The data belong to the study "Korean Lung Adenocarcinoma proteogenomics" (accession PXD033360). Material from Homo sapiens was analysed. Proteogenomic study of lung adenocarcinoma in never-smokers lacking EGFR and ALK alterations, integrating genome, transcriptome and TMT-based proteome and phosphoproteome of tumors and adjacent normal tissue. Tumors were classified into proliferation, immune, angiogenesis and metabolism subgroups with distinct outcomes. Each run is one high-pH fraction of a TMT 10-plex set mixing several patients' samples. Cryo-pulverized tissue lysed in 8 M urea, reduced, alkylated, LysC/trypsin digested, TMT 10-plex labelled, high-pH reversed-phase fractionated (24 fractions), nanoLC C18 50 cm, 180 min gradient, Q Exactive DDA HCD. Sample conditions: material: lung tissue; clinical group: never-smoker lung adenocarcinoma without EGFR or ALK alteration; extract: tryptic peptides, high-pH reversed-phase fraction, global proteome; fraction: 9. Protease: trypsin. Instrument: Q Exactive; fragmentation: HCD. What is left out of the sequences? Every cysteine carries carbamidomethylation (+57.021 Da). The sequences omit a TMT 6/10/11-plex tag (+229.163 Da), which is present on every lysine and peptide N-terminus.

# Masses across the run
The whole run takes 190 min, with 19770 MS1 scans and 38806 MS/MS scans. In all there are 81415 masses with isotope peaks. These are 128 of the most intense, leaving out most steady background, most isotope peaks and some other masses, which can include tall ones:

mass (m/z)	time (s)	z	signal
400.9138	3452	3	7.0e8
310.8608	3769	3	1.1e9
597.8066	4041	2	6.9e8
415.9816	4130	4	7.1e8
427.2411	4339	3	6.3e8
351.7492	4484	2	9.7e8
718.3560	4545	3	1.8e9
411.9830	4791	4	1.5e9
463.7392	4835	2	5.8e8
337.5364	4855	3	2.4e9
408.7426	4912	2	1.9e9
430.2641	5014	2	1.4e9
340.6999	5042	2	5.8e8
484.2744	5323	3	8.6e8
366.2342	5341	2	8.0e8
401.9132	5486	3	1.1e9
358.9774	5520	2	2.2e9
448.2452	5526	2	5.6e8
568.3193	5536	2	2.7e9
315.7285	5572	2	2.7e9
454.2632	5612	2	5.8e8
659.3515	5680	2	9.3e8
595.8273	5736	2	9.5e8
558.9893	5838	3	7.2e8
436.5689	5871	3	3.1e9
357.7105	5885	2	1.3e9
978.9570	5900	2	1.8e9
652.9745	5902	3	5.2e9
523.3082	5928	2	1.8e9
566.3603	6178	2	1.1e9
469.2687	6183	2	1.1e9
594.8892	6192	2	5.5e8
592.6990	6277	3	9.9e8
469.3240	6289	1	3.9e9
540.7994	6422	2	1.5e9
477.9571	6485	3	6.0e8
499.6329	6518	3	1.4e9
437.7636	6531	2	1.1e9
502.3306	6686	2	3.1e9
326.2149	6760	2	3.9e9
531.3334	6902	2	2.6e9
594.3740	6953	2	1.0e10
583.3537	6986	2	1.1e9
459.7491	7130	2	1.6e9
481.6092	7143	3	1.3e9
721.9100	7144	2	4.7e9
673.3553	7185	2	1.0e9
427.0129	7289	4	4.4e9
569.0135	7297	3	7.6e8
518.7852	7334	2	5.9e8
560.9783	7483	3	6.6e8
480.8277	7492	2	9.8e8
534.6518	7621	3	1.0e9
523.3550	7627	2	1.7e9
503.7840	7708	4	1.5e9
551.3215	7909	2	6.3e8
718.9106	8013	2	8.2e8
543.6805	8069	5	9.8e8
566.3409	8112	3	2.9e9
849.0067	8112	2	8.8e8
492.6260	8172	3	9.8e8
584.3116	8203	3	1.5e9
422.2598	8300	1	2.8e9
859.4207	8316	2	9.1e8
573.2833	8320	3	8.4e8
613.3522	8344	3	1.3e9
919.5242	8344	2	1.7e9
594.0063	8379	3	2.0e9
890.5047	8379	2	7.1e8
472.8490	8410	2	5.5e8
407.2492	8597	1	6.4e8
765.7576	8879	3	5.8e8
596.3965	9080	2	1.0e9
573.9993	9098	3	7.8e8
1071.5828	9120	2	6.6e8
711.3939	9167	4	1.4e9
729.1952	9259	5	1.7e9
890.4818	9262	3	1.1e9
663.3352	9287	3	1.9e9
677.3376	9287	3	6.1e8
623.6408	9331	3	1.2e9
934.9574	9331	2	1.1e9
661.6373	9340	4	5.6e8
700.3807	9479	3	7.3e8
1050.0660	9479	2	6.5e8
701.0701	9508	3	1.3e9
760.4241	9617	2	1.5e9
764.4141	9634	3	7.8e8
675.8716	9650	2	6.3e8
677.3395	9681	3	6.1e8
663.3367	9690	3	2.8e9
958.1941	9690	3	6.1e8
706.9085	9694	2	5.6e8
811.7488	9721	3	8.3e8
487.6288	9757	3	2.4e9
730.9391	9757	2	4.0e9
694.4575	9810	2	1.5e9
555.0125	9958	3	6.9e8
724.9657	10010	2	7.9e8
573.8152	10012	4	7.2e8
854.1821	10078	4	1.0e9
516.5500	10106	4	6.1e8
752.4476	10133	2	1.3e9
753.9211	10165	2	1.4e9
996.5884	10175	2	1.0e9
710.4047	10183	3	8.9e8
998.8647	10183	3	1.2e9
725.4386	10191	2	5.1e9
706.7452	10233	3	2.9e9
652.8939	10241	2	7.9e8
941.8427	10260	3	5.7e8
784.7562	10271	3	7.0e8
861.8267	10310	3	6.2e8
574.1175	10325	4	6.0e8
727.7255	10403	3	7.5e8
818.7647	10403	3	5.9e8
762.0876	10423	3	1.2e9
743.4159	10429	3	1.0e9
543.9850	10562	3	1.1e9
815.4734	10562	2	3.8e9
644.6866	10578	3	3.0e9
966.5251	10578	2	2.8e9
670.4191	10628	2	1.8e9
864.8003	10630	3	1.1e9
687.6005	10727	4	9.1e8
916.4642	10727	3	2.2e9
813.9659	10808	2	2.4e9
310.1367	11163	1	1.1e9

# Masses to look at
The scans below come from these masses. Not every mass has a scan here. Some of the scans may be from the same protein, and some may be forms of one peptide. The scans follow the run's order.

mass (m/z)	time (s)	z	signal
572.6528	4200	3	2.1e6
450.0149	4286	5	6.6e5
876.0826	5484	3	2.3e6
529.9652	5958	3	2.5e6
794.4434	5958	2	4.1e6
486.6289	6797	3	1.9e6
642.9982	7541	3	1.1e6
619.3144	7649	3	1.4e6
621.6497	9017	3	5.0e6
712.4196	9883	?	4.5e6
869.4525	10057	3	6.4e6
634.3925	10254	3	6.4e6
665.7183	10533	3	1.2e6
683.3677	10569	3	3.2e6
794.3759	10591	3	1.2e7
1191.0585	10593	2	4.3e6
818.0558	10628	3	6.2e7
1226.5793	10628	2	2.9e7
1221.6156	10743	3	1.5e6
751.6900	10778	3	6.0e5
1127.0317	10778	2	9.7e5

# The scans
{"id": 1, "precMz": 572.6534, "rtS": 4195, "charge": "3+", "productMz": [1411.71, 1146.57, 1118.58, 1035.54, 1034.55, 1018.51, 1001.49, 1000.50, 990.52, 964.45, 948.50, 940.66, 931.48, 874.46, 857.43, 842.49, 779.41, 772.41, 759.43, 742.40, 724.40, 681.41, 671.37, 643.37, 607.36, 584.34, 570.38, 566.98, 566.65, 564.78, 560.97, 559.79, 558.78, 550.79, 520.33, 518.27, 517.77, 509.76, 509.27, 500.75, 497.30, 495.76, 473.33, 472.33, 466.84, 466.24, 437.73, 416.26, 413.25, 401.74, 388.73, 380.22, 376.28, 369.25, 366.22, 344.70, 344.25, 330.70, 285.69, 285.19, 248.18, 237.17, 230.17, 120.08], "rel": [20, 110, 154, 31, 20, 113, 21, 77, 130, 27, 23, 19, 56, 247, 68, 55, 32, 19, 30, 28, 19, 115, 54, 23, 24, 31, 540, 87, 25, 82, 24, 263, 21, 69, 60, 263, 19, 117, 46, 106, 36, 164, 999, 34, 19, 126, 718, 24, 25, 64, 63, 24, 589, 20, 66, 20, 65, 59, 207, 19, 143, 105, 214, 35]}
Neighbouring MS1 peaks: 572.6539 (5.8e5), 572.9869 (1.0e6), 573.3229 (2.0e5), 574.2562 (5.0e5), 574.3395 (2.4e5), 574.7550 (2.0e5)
Interpretation: RQSSADGSQPPK [0.99]
Labelled peaks: 376.28 y1, 473.33 y2, 237.17 y2++, 570.38 y3, 285.69 y3++, 842.49 y6, 344.70 b4++, 759.43 b5, 380.22 b5++, 874.46 b6, 437.73 b6++, 931.48 b7, 466.24 b7++, 1018.51 b8, 509.76 b8++, 1146.57 b9, 681.41 y4-NH3, 497.30 b2-NH3, 584.34 b3-NH3, 671.37 b4-NH3, 742.40 b5-NH3, 857.43 b6-NH3, 1000.50 b8-H2O, 1001.49 b8-NH3, 500.75 b8-H2O++, 564.78 b9-H2O++, 990.52 a8, 1118.58 a9, 566.65 prec-H2O+++, 566.98 prec-NH3+++, 230.17 tag ion

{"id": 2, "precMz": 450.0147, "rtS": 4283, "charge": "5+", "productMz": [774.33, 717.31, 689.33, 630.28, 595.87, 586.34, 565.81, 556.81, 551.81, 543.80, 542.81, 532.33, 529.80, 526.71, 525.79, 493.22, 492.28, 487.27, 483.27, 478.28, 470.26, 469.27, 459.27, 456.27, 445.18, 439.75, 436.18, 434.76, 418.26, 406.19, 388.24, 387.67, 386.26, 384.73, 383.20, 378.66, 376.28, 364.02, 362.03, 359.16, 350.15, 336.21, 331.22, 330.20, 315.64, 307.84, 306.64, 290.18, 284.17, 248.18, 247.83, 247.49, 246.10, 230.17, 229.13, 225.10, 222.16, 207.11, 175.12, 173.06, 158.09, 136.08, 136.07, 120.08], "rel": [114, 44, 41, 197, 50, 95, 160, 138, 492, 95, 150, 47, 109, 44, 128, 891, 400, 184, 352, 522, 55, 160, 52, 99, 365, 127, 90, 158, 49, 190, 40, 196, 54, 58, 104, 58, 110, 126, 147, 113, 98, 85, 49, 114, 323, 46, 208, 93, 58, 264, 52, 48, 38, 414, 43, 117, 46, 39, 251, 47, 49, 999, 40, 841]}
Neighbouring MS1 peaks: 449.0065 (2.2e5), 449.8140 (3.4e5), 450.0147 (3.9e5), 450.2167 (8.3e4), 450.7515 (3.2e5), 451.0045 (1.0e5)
Interpretation: TTM[+15.9949]RPQSFYDGSHSCAR [0.90]
Labelled peaks: 175.12 y1, 406.19 y3, 493.22 y4, 630.28 y5, 315.64 y5++, 717.31 y6, 359.16 y6++, 774.33 y7, 387.67 y7++, 445.18 y8++, 526.71 y9++, 331.22 b1, 158.09 y1-NH3, 229.13 y2-NH3, 306.64 y5-H2O++, 350.15 y6-H2O++, 378.66 y7-H2O++, 436.18 y8-H2O++, 173.06 DG internal, 225.10 SH internal, 120.08 Imm-F, 136.08 Imm-Y, 230.17 tag ion

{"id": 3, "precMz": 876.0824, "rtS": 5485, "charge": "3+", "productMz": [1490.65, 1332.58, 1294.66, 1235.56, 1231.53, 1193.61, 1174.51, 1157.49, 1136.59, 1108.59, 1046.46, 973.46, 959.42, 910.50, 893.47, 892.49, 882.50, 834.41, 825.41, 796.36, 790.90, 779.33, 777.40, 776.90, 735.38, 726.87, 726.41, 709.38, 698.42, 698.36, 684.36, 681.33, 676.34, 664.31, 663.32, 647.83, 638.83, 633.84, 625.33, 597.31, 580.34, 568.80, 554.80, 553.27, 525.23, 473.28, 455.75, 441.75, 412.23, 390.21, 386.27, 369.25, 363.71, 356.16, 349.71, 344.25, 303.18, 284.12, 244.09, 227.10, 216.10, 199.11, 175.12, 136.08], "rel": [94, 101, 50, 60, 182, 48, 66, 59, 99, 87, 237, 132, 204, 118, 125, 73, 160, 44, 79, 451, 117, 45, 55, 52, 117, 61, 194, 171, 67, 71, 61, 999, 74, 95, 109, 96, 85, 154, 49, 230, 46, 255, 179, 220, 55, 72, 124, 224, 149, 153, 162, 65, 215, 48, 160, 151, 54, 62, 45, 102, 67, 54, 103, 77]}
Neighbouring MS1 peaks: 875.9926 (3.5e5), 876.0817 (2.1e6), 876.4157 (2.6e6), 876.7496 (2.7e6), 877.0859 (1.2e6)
Interpretation: RPGGEPSPEGTTGQSYN[+0.9840]QYSQR [0.99]
Labelled peaks: 175.12 y1, 303.18 y2, 390.21 y3, 553.27 y4, 681.33 y5, 796.36 y6, 959.42 y7, 1046.46 y8, 1174.51 y9, 1231.53 y10, 1332.58 y11, 1490.65 y13, 386.27 b1, 726.41 b5, 363.71 b5++, 412.23 b6++, 910.50 b7, 455.75 b7++, 1136.59 b9, 568.80 b9++, 1193.61 b10, 597.31 b10++, 1294.66 b11, 647.83 b11++, 698.36 b12++, 726.87 b13++, 790.90 b14++, 834.41 b15++, 973.46 b17++, 663.32 y5-H2O, 664.31 y5-NH3, 779.33 y6-NH3, 1157.49 y9-NH3, 580.34 b4-NH3, 709.38 b5-NH3, 892.49 b7-H2O, 893.47 b7-NH3, 638.83 b11-H2O++, 825.41 b15-H2O++, 698.42 a5, 882.50 a7, 1108.59 a9, 199.11 EP-CO internal, 216.10 QS internal, 227.10 EP internal, 244.09 N[+0.9840]Q internal, 284.12 GEP internal, 525.23 PGGEPS internal, 136.08 Imm-Y

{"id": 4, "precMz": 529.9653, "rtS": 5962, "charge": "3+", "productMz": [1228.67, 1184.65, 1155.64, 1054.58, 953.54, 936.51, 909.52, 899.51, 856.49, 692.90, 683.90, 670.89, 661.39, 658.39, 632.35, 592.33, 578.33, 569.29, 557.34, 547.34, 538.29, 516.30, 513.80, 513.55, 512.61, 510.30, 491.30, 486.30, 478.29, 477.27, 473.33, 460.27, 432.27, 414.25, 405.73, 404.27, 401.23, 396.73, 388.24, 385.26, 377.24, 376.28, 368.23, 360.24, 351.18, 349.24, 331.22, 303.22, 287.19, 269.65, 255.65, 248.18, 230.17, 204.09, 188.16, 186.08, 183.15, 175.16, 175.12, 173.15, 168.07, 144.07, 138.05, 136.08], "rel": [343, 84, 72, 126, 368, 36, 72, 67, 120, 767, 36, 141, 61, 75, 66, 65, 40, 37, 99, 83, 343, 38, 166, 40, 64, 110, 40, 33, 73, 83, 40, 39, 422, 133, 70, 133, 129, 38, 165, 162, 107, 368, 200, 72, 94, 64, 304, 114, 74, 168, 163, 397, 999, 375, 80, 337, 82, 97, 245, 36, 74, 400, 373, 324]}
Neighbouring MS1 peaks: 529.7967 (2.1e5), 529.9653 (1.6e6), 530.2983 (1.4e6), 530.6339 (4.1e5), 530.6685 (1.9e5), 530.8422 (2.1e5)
Interpretation: TTPPTTATPIR and O-linked sugar of composition HexNAc1 (+203.079 Da), position not fixed by the fragments [0.90]
Labelled peaks: 175.12 y1, 385.26 y3, 486.30 y4, 557.34 y5, 658.39 y6, 856.49 y8, 953.54 y9, 477.27 y9++, 1054.58 y10, 331.22 b1, 432.27 b2, 899.51 b7, 368.23 y3-NH3, 936.51 y9-NH3, 414.25 b2-H2O, 303.22 a1, 404.27 a2, 138.05 ox HexNAc fragment, 144.07 ox HexNAc fragment, 168.07 ox HexNAc-2H2O, 186.08 ox HexNAc-H2O, 204.09 ox HexNAc, 692.90 Y0++, 569.29 PPTTAT internal, 230.17 tag ion

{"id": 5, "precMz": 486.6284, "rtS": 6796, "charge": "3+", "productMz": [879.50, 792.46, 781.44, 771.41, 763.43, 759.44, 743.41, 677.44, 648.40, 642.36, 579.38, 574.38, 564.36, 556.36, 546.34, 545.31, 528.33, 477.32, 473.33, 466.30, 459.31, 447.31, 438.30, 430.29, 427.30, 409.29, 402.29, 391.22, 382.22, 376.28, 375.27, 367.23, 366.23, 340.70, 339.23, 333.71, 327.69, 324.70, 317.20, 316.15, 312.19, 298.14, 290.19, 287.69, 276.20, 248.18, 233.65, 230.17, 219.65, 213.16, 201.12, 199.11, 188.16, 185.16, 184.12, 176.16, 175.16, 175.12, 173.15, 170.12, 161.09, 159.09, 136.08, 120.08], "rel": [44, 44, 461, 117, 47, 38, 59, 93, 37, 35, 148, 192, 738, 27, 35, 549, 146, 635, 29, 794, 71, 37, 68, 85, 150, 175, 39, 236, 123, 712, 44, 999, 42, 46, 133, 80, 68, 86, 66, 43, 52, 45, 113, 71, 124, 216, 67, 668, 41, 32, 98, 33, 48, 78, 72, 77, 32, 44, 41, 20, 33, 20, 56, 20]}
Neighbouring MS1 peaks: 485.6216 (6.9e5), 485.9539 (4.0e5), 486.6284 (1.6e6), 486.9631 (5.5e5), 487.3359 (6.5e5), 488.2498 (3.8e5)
Interpretation: HVLSDLSTK [0.99]
Labelled peaks: 376.28 y1, 477.32 y2, 564.36 y3, 677.44 y4, 792.46 y5, 879.50 y6, 367.23 b1, 184.12 b1++, 466.30 b2, 233.65 b2++, 579.38 b3, 290.19 b3++, 333.71 b4++, 781.44 b5, 391.22 b5++, 459.31 y2-H2O, 546.34 y3-H2O, 648.40 b4-H2O, 324.70 b4-H2O++, 763.43 b5-H2O, 382.22 b5-H2O++, 339.23 a1, 438.30 a2, 185.16 VL-CO internal, 201.12 LS internal, 213.16 VL internal, 298.14 LSD-H2O internal, 316.15 LSD internal, 230.17 tag ion

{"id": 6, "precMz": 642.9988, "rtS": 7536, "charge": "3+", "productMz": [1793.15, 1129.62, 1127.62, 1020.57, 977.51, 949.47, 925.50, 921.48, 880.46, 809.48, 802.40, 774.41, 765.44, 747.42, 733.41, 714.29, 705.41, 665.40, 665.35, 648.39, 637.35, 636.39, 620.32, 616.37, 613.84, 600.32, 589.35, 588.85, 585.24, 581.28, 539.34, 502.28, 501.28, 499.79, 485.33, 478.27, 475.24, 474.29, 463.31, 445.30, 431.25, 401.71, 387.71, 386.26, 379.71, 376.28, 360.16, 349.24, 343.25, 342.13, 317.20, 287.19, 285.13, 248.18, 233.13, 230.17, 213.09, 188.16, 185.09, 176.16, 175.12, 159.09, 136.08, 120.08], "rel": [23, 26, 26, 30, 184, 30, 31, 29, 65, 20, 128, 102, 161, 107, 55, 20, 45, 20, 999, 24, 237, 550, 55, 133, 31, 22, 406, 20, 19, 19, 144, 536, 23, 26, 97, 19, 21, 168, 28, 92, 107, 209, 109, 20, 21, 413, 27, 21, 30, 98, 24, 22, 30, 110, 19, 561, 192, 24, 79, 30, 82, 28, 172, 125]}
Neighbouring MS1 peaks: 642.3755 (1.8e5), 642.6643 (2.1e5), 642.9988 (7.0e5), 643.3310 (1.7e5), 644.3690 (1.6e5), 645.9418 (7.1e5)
Interpretation: SNAYHFPDEPYK isolated at M+1 [0.99]
Labelled peaks: 376.28 y1, 539.34 y2, 636.39 y3, 765.44 y4, 880.46 y5, 977.51 y6, 317.20 b1, 431.25 b2, 502.28 b3, 665.35 b4, 802.40 b5, 401.71 b5++, 949.47 b6, 475.24 b6++, 581.28 b8++, 747.42 y4-H2O, 474.29 a3, 637.35 a4, 774.41 a5, 921.48 a6, 185.09 PD-CO internal, 213.09 PD internal, 285.13 HF internal, 342.13 PDE internal, 360.16 FPD internal, 120.08 Imm-F, 136.08 Imm-Y, 230.17 tag ion

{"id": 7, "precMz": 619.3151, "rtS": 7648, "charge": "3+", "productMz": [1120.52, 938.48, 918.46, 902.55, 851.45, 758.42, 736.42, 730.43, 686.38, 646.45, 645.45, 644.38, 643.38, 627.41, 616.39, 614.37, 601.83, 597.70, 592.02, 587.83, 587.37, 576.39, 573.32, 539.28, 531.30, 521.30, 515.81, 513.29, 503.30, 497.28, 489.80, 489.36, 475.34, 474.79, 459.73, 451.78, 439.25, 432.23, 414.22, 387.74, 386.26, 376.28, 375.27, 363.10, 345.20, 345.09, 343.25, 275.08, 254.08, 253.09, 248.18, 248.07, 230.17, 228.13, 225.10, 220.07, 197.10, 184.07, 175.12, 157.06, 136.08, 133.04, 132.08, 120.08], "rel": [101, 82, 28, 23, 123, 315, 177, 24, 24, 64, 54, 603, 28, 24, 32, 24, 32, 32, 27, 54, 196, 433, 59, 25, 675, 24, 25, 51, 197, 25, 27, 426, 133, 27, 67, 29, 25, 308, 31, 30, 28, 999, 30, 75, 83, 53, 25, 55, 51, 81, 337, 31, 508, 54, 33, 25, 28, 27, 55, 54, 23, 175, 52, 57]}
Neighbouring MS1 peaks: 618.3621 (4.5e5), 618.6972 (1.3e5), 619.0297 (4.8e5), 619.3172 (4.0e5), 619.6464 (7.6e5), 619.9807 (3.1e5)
Interpretation: DSVLNCSDCSIK [0.99]
Labelled peaks: 376.28 y1, 489.36 y2, 576.39 y3, 736.42 y4, 851.45 y5, 938.48 y6, 345.20 b1, 432.23 b2, 531.30 b3, 644.38 b4, 758.42 b5, 918.46 b6, 1120.52 b8, 513.29 b3-H2O, 503.30 a3, 616.39 a4, 730.43 a5, 220.07 CS-CO internal, 228.13 LN internal, 248.07 CS internal, 275.08 NC internal, 345.09 CSD-H2O internal, 363.10 CSD internal, 133.04 Imm-C(cam), 230.17 tag ion

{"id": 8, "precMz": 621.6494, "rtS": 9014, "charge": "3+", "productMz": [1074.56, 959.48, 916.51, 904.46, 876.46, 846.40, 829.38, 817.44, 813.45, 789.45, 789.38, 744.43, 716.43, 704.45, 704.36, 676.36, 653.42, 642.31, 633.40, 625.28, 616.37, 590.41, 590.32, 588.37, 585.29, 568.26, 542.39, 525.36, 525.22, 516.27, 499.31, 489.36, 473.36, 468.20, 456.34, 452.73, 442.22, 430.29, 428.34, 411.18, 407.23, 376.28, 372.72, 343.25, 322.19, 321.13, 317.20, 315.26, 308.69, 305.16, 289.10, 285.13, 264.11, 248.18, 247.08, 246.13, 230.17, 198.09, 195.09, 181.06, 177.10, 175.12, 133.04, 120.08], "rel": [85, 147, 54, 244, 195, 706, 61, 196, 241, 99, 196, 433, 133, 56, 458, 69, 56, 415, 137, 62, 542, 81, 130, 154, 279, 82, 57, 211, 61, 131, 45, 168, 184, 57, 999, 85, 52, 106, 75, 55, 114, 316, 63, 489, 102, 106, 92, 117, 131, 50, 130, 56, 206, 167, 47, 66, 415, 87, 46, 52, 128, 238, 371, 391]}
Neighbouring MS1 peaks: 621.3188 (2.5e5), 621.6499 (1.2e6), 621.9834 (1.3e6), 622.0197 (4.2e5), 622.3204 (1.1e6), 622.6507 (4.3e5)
Interpretation: LLCQCLGFGS[-18.0106]GHFR [0.90]
Labelled peaks: 175.12 y1, 322.19 y2, 516.27 y4, 585.29 y5, 642.31 y6, 789.38 y7, 846.40 y8, 959.48 y9, 343.25 b1, 456.34 b2, 616.37 b3, 744.43 b4, 904.46 b5, 1074.56 b7, 305.16 y2-NH3, 442.22 y3-NH3, 568.26 y5-NH3, 625.28 y6-NH3, 829.38 y8-NH3, 315.26 a1, 428.34 a2, 588.37 a3, 716.43 a4, 876.46 a5, 195.09 GH internal, 264.11 S[-18.0106]GH internal, 285.13 HF internal, 289.10 CQ internal, 321.13 GS[-18.0106]GH internal, 411.18 S[-18.0106]GHF internal, 120.08 Imm-F, 133.04 Imm-C(cam), 230.17 tag ion

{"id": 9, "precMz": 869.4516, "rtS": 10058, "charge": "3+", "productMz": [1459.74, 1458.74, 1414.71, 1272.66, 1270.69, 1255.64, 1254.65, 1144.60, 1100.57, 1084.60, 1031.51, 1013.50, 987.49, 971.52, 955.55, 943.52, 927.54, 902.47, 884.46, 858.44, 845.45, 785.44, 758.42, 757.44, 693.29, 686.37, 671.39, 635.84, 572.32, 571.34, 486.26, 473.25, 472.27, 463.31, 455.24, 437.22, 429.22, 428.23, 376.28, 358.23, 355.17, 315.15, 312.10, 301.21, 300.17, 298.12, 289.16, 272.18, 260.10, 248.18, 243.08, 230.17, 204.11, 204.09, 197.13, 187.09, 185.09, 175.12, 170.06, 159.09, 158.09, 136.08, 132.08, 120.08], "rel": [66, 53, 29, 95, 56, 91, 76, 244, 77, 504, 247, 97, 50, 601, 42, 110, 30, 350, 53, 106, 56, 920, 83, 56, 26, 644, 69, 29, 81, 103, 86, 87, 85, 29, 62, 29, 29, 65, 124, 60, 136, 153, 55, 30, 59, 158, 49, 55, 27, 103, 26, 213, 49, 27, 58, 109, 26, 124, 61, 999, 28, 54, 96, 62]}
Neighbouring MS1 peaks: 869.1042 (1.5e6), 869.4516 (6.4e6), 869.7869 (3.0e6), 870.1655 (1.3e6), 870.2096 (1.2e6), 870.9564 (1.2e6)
Interpretation: QNVDVWLWQLEGSSVVTM[+15.9949]GGR [0.90]
Labelled peaks: 175.12 y1, 289.16 y3, 358.23 b1, 472.27 b2, 571.34 b3, 686.37 b4, 785.44 b5, 971.52 b6, 1084.60 b7, 1270.69 b8, 158.09 y1-NH3, 473.25 y5-CH4SO, 572.32 y6-CH4SO, 671.39 y7-CH4SO, 758.42 y8-CH4SO, 845.45 y9-CH4SO, 902.47 y10-CH4SO, 1031.51 y11-CH4SO, 1144.60 y12-CH4SO, 1272.66 y13-CH4SO, 1458.74 y14-CH4SO, 757.44 a5, 943.52 a6, 272.18 WL-CO internal, 300.17 WL internal, 315.15 WQ internal, 428.23 LWQ internal, 159.09 Imm-W, 230.17 tag ion, 1459.74 y14-CH4SO iso1

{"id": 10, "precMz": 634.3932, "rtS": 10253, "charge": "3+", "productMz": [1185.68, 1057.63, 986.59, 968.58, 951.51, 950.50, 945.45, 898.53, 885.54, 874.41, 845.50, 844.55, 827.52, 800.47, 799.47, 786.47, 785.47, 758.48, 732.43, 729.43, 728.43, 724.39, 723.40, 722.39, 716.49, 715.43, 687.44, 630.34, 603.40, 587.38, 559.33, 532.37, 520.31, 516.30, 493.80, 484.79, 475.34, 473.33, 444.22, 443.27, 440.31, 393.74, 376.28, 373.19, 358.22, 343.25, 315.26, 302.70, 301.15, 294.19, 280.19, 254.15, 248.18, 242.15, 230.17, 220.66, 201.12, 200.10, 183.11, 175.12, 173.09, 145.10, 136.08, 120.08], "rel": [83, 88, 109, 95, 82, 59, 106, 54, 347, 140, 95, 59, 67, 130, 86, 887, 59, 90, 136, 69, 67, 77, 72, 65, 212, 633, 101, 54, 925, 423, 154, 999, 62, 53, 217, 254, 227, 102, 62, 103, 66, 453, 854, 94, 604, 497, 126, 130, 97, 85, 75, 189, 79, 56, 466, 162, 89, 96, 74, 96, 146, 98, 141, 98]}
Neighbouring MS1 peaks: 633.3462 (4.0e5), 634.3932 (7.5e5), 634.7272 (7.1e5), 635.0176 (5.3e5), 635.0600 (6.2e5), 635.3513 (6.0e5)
Interpretation: LPFQAVTAQLAGVK [0.99]
Labelled peaks: 376.28 y1, 475.34 y2, 532.37 y3, 603.40 y4, 716.49 y5, 844.55 y6, 520.31 y13+++, 343.25 b1, 440.31 b2, 587.38 b3, 715.43 b4, 786.47 b5, 885.54 b6, 986.59 b7, 1057.63 b8, 1185.68 b9, 827.52 y6-NH3, 968.58 b7-H2O, 315.26 a1, 687.44 a4, 758.48 a5, 145.10 TA-CO internal, 173.09 TA internal, 183.11 VT-H2O internal, 200.10 QA internal, 201.12 VT internal, 242.15 QL internal, 301.15 TAQ internal, 373.19 PFQ internal, 444.22 PFQA internal, 120.08 Imm-F, 230.17 tag ion
Probably mixed in: GAGTNEDALIEILTTR/3 at m/z 635.02, with 175.12 y1, 516.30 b4, 630.34 b5, 732.43 y6, 845.50 y7, 874.41 b7, 945.45 b8

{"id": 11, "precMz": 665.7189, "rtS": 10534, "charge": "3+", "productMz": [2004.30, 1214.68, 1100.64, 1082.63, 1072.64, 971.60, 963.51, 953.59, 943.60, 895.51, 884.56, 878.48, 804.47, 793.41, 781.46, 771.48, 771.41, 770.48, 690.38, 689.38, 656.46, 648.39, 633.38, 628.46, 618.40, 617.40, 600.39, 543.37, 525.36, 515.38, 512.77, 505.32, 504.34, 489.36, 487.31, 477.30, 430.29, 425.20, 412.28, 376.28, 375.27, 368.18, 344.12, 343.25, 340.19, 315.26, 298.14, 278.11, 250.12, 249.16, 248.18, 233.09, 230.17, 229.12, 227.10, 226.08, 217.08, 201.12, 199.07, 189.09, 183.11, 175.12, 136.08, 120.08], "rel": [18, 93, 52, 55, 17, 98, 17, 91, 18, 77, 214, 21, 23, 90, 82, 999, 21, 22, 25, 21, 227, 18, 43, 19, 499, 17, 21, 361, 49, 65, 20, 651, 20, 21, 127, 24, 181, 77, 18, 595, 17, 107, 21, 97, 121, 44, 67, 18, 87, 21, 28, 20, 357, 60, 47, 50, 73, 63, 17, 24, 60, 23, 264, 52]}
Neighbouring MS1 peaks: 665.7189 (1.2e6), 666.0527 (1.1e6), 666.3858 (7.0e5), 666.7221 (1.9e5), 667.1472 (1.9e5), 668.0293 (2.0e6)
Interpretation: LSILDLSENYLEK [0.99]
Labelled peaks: 376.28 y1, 505.32 y2, 618.40 y3, 781.46 y4, 895.51 y5, 343.25 b1, 430.29 b2, 543.37 b3, 656.46 b4, 771.48 b5, 884.56 b6, 971.60 b7, 1100.64 b8, 1214.68 b9, 487.31 y2-H2O, 600.39 y3-H2O, 878.48 y5-NH3, 412.28 b2-H2O, 525.36 b3-H2O, 953.59 b7-H2O, 1082.63 b8-H2O, 315.26 a1, 515.38 a3, 628.46 a4, 943.60 a7, 183.11 SI-H2O internal, 189.09 SE-CO internal, 199.07 SE-H2O internal, 201.12 SI internal, 217.08 SE internal, 229.12 LD internal, 250.12 NY-CO internal, 278.11 NY internal, 136.08 Imm-Y, 230.17 tag ion

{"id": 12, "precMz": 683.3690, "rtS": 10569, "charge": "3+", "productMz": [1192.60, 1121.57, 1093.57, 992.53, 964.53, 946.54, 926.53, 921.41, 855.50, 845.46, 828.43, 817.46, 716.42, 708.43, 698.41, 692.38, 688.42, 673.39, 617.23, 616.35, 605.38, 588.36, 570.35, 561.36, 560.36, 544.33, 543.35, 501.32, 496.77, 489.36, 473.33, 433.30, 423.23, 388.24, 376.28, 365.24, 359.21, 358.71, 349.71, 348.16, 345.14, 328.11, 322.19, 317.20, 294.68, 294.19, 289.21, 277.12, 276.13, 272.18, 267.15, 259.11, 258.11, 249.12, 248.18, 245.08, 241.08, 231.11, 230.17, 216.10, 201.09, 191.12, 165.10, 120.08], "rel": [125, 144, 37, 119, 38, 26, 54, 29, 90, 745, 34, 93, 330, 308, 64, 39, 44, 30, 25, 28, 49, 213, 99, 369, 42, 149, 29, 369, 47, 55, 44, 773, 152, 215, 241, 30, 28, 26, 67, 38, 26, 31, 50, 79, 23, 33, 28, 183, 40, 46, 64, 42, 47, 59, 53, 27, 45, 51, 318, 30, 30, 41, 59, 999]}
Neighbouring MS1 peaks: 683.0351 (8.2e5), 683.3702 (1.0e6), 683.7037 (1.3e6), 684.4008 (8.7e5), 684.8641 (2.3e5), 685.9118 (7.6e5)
Interpretation: SALSQEFEAFFQGK isolated at M+1 [0.99]
Labelled peaks: 376.28 y1, 433.30 y2, 561.36 y3, 708.43 y4, 855.50 y5, 926.53 y6, 317.20 b1, 388.24 b2, 501.32 b3, 588.36 b4, 716.42 b5, 845.46 b6, 992.53 b7, 1121.57 b8, 1192.60 b9, 543.35 y3-H2O, 544.33 y3-NH3, 570.35 b4-H2O, 698.41 b5-H2O, 828.43 b6-NH3, 289.21 a1, 473.33 a3, 560.36 a4, 688.42 a5, 817.46 a6, 964.53 a7, 1093.57 a8, 201.09 EA internal, 216.10 SQ internal, 249.12 EF-CO internal, 258.11 QE internal, 259.11 EF-H2O internal, 276.13 FQ internal, 277.12 EF internal, 345.14 SQE internal, 348.16 FEA internal, 120.08 Imm-F, 230.17 tag ion

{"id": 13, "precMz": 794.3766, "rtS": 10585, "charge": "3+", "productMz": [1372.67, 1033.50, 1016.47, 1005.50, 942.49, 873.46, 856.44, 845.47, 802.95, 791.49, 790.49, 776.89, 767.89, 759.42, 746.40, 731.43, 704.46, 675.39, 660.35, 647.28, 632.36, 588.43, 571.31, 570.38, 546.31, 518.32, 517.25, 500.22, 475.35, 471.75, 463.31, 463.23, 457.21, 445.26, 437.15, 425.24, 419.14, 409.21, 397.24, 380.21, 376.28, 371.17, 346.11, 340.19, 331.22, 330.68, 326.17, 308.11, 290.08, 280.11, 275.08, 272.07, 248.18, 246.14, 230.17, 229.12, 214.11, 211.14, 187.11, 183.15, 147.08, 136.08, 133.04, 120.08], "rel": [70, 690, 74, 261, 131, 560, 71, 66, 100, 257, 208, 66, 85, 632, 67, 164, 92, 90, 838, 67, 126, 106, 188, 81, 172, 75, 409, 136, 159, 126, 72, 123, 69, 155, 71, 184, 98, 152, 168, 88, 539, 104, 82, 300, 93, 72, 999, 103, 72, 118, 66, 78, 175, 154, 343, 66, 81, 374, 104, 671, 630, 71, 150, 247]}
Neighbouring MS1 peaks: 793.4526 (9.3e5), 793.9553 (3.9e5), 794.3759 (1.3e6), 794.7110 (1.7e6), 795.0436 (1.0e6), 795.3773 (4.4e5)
Interpretation: TNTNVNCPIECFMPLDVQ [0.99]
Labelled peaks: 147.08 y1, 246.14 y2, 571.31 y5, 331.22 b1, 445.26 b2, 546.31 b3, 660.35 b4, 759.42 b5, 873.46 b6, 1033.50 b7, 1372.67 b10, 229.12 y2-NH3, 856.44 b6-NH3, 1016.47 b7-NH3, 518.32 a3, 632.36 a4, 731.43 a5, 845.47 a6, 1005.50 a7, 326.17 PLD internal, 340.19 PIE internal, 371.17 CPI internal, 419.14 ECF-H2O internal, 425.24 PLDV internal, 437.15 ECF internal, 457.21 MPLD internal, 500.22 CPIE internal, 647.28 PIECF internal, 120.08 Imm-F, 133.04 Imm-C(cam), 230.17 tag ion

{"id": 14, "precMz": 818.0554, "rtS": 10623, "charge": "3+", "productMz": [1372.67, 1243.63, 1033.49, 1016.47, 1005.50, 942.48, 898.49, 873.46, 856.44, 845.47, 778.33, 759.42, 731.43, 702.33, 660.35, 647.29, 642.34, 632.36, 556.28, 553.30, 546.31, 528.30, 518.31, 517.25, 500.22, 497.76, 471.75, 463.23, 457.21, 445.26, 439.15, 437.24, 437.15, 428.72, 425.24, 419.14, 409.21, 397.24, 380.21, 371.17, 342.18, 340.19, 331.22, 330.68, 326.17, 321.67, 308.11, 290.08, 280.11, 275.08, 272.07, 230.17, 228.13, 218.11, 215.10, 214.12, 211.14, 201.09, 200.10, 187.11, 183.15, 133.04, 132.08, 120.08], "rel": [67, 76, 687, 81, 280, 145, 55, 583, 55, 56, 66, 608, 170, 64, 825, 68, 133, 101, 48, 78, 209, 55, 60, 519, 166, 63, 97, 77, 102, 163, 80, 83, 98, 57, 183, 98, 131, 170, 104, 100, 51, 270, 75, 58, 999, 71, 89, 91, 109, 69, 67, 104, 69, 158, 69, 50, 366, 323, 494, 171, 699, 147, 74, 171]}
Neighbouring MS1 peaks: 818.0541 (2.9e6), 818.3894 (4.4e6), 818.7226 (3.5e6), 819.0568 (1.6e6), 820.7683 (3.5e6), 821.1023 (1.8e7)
Compared with scan 13, this peptide measures about 71.04 Da heavier. Recurring here: scan 13's b1, b2, b3, b4, b5, b6, b7 and b10. Moved by the same mass: scan 13's y1 to 218.11 (y2 here), y5 to 642.34 (y6 here).
Interpretation: TNTNVNCPIECFMPLDVQA [0.99]
Labelled peaks: 218.11 y2, 642.34 y6, 331.22 b1, 445.26 b2, 546.31 b3, 660.35 b4, 759.42 b5, 873.46 b6, 1033.49 b7, 1243.63 b9, 1372.67 b10, 200.10 y2-H2O, 201.09 y2-NH3, 528.30 b3-H2O, 856.44 b6-NH3, 1016.47 b7-NH3, 518.31 a3, 632.36 a4, 731.43 a5, 845.47 a6, 1005.50 a7, 326.17 PLD internal, 340.19 PIE internal, 342.18 MPL internal, 371.17 CPI internal, 419.14 ECF-H2O internal, 425.24 PLDV internal, 437.15 ECF internal, 439.15 CFM internal, 457.21 MPLD internal, 500.22 CPIE internal, 553.30 PLDVQ internal, 647.29 PIECF internal, 778.33 PIECFM internal, 120.08 Imm-F, 133.04 Imm-C(cam), 230.17 tag ion

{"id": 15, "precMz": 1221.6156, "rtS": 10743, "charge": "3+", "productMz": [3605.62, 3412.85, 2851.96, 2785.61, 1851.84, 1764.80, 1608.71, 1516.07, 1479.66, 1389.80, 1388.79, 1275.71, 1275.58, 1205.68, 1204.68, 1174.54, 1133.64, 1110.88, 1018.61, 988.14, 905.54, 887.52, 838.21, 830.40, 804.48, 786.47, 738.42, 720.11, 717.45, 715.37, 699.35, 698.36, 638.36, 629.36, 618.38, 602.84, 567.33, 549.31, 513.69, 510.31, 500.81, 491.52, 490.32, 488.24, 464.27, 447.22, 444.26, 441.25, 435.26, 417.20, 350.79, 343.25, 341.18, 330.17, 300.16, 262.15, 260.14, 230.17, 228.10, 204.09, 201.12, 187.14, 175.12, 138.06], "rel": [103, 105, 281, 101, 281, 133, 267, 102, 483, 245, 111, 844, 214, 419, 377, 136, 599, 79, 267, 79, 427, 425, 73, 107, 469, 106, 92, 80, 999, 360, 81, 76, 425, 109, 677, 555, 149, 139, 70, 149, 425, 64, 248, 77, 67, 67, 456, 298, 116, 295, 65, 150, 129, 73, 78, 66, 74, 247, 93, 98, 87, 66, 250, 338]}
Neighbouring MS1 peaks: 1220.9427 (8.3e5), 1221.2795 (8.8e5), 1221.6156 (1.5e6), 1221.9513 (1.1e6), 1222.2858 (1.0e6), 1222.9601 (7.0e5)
Interpretation: LFQVSTLDAALSGTLSGVEGFTSQEDQEM[+15.9949]LSR isolated at M+1 [0.85]
Labelled peaks: 175.12 y1, 262.15 y2, 343.25 b1, 490.32 b2, 618.38 b3, 717.45 b4, 804.48 b5, 905.54 b6, 1018.61 b7, 1133.64 b8, 1204.68 b9, 1275.71 b10, 1388.79 b11, 715.37 y6-CH4SO, 830.40 y7-CH4SO, 1174.54 y10-CH4SO, 1275.58 y11-CH4SO, 1608.71 y14-CH4SO, 1764.80 y16-CH4SO, 1851.84 y17-CH4SO, 786.47 b5-H2O, 887.52 b6-H2O, 201.12 LS internal, 300.16 LDA internal, 330.17 TLD internal, 417.20 STLD internal, 230.17 tag ion, 1205.68 b9 iso1

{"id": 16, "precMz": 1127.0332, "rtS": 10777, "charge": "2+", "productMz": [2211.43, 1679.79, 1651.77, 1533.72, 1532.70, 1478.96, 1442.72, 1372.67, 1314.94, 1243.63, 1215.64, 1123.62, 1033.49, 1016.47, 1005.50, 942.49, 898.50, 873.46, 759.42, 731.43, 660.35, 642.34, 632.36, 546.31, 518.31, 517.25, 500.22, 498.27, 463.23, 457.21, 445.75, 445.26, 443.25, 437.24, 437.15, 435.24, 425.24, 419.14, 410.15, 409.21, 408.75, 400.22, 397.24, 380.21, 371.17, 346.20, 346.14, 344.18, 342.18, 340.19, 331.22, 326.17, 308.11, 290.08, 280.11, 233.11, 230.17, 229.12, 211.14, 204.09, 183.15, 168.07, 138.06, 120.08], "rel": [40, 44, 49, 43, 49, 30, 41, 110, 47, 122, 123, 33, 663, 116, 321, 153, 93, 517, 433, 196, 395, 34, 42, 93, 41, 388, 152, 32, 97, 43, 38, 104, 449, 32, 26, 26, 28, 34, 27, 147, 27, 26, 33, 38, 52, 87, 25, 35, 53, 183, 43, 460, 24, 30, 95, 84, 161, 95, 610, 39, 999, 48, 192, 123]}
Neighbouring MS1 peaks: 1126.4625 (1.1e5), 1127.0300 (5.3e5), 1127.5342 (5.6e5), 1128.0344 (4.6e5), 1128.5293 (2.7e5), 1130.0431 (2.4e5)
Against scan 13, the neutral mass is about 128.06 Da lighter. The peaks in common include that scan's b1, b2, b3, b4, b5, b6, b7 and b10. Shifted by that mass: scan 13's y5 to 443.25 (y4 here).
Interpretation: TNTNVNCPIECFMPLDV [0.99]
Labelled peaks: 233.11 y2, 346.20 y3, 443.25 y4, 331.22 b1, 445.26 b2, 546.31 b3, 660.35 b4, 759.42 b5, 873.46 b6, 1033.49 b7, 1243.63 b9, 1372.67 b10, 1532.70 b11, 425.24 y4-H2O, 642.34 b4-H2O, 1016.47 b7-NH3, 518.31 a3, 632.36 a4, 731.43 a5, 1005.50 a7, 1215.64 a9, 326.17 PLD internal, 340.19 PIE internal, 342.18 MPL internal, 371.17 CPI internal, 419.14 ECF-H2O internal, 437.15 ECF internal, 457.21 MPLD internal, 500.22 CPIE internal, 120.08 Imm-F, 230.17 tag ion

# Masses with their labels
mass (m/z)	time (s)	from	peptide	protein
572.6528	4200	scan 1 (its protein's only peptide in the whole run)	RQSSADGSQPPK	RBBP5 (rests on one peptide)
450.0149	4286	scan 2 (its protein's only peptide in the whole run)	TTM[+15.9949]RPQSFYDGSHSCAR	MTAP (rests on one peptide)
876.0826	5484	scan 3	RPGGEPSPEGTTGQSYN[+0.9840]QYSQR	FN1
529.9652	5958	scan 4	TTPPTTATPIR + O-linked sugar of composition HexNAc1 (+203.079 Da) (site open)	FN1
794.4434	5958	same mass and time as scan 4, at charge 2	TTPPTTATPIR with O-linked sugar of composition HexNAc1 (+203.079 Da) (unlocalised)	FN1
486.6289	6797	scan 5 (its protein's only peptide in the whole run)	HVLSDLSTK	UFSP2 (rests on one peptide)
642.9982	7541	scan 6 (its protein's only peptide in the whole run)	SNAYHFPDEPYK isolated at M+1	UFSP2 (rests on one peptide)
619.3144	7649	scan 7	DSVLNCSDCSIK	TDRD7
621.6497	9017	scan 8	LLCQCLGFGS[-18.0106]GHFR	FN1
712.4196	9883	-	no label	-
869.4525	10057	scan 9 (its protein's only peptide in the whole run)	QNVDVWLWQLEGSSVVTM[+15.9949]GGR	HAAO (rests on one peptide)
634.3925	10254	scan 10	LPFQAVTAQLAGVK	TDRD7
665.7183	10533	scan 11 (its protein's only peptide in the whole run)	LSILDLSENYLEK	NLRC4 (rests on one peptide)
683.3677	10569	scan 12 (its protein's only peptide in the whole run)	SALSQEFEAFFQGK isolated at M+1	NLRC4 (rests on one peptide)
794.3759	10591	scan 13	TNTNVNCPIECFMPLDVQ	FN1
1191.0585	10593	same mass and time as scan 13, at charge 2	TNTNVNCPIECFMPLDVQ	FN1
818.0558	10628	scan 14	TNTNVNCPIECFMPLDVQA	FN1
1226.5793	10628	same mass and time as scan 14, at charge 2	TNTNVNCPIECFMPLDVQA	FN1
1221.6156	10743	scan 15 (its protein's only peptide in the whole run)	LFQVSTLDAALSGTLSGVEGFTSQEDQEM[+15.9949]LSR isolated at M+1	MCM5 (rests on one peptide)
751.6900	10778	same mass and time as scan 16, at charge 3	TNTNVNCPIECFMPLDV	FN1
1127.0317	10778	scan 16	TNTNVNCPIECFMPLDV	FN1

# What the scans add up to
- Scans 3, 4, 8, 13, 14 and 16: 6 peptides of Fibronectin (FN1, P02751). These scans cover residues 2151-2161, 2322-2335, 2426-2447 and 2452-2470 of its 2477 residues.
- Scans 5 and 6: 2 peptides of Ufm1-specific protease 2 (UFSP2, Q9NUQ7). These scans cover residues 37-45 and 246-257 of its 469 residues.
- Scans 7 and 10: 2 peptides of Tudor domain-containing protein 7 (TDRD7, Q8NHU6). These scans cover residues 793-804 and 1015-1028 of its 1098 residues.
- Scans 11 and 12: 2 peptides of NLR family CARD domain-containing protein 4 (NLRC4, Q9NPP4). These scans cover residues 569-582 and 850-862 of its 1024 residues.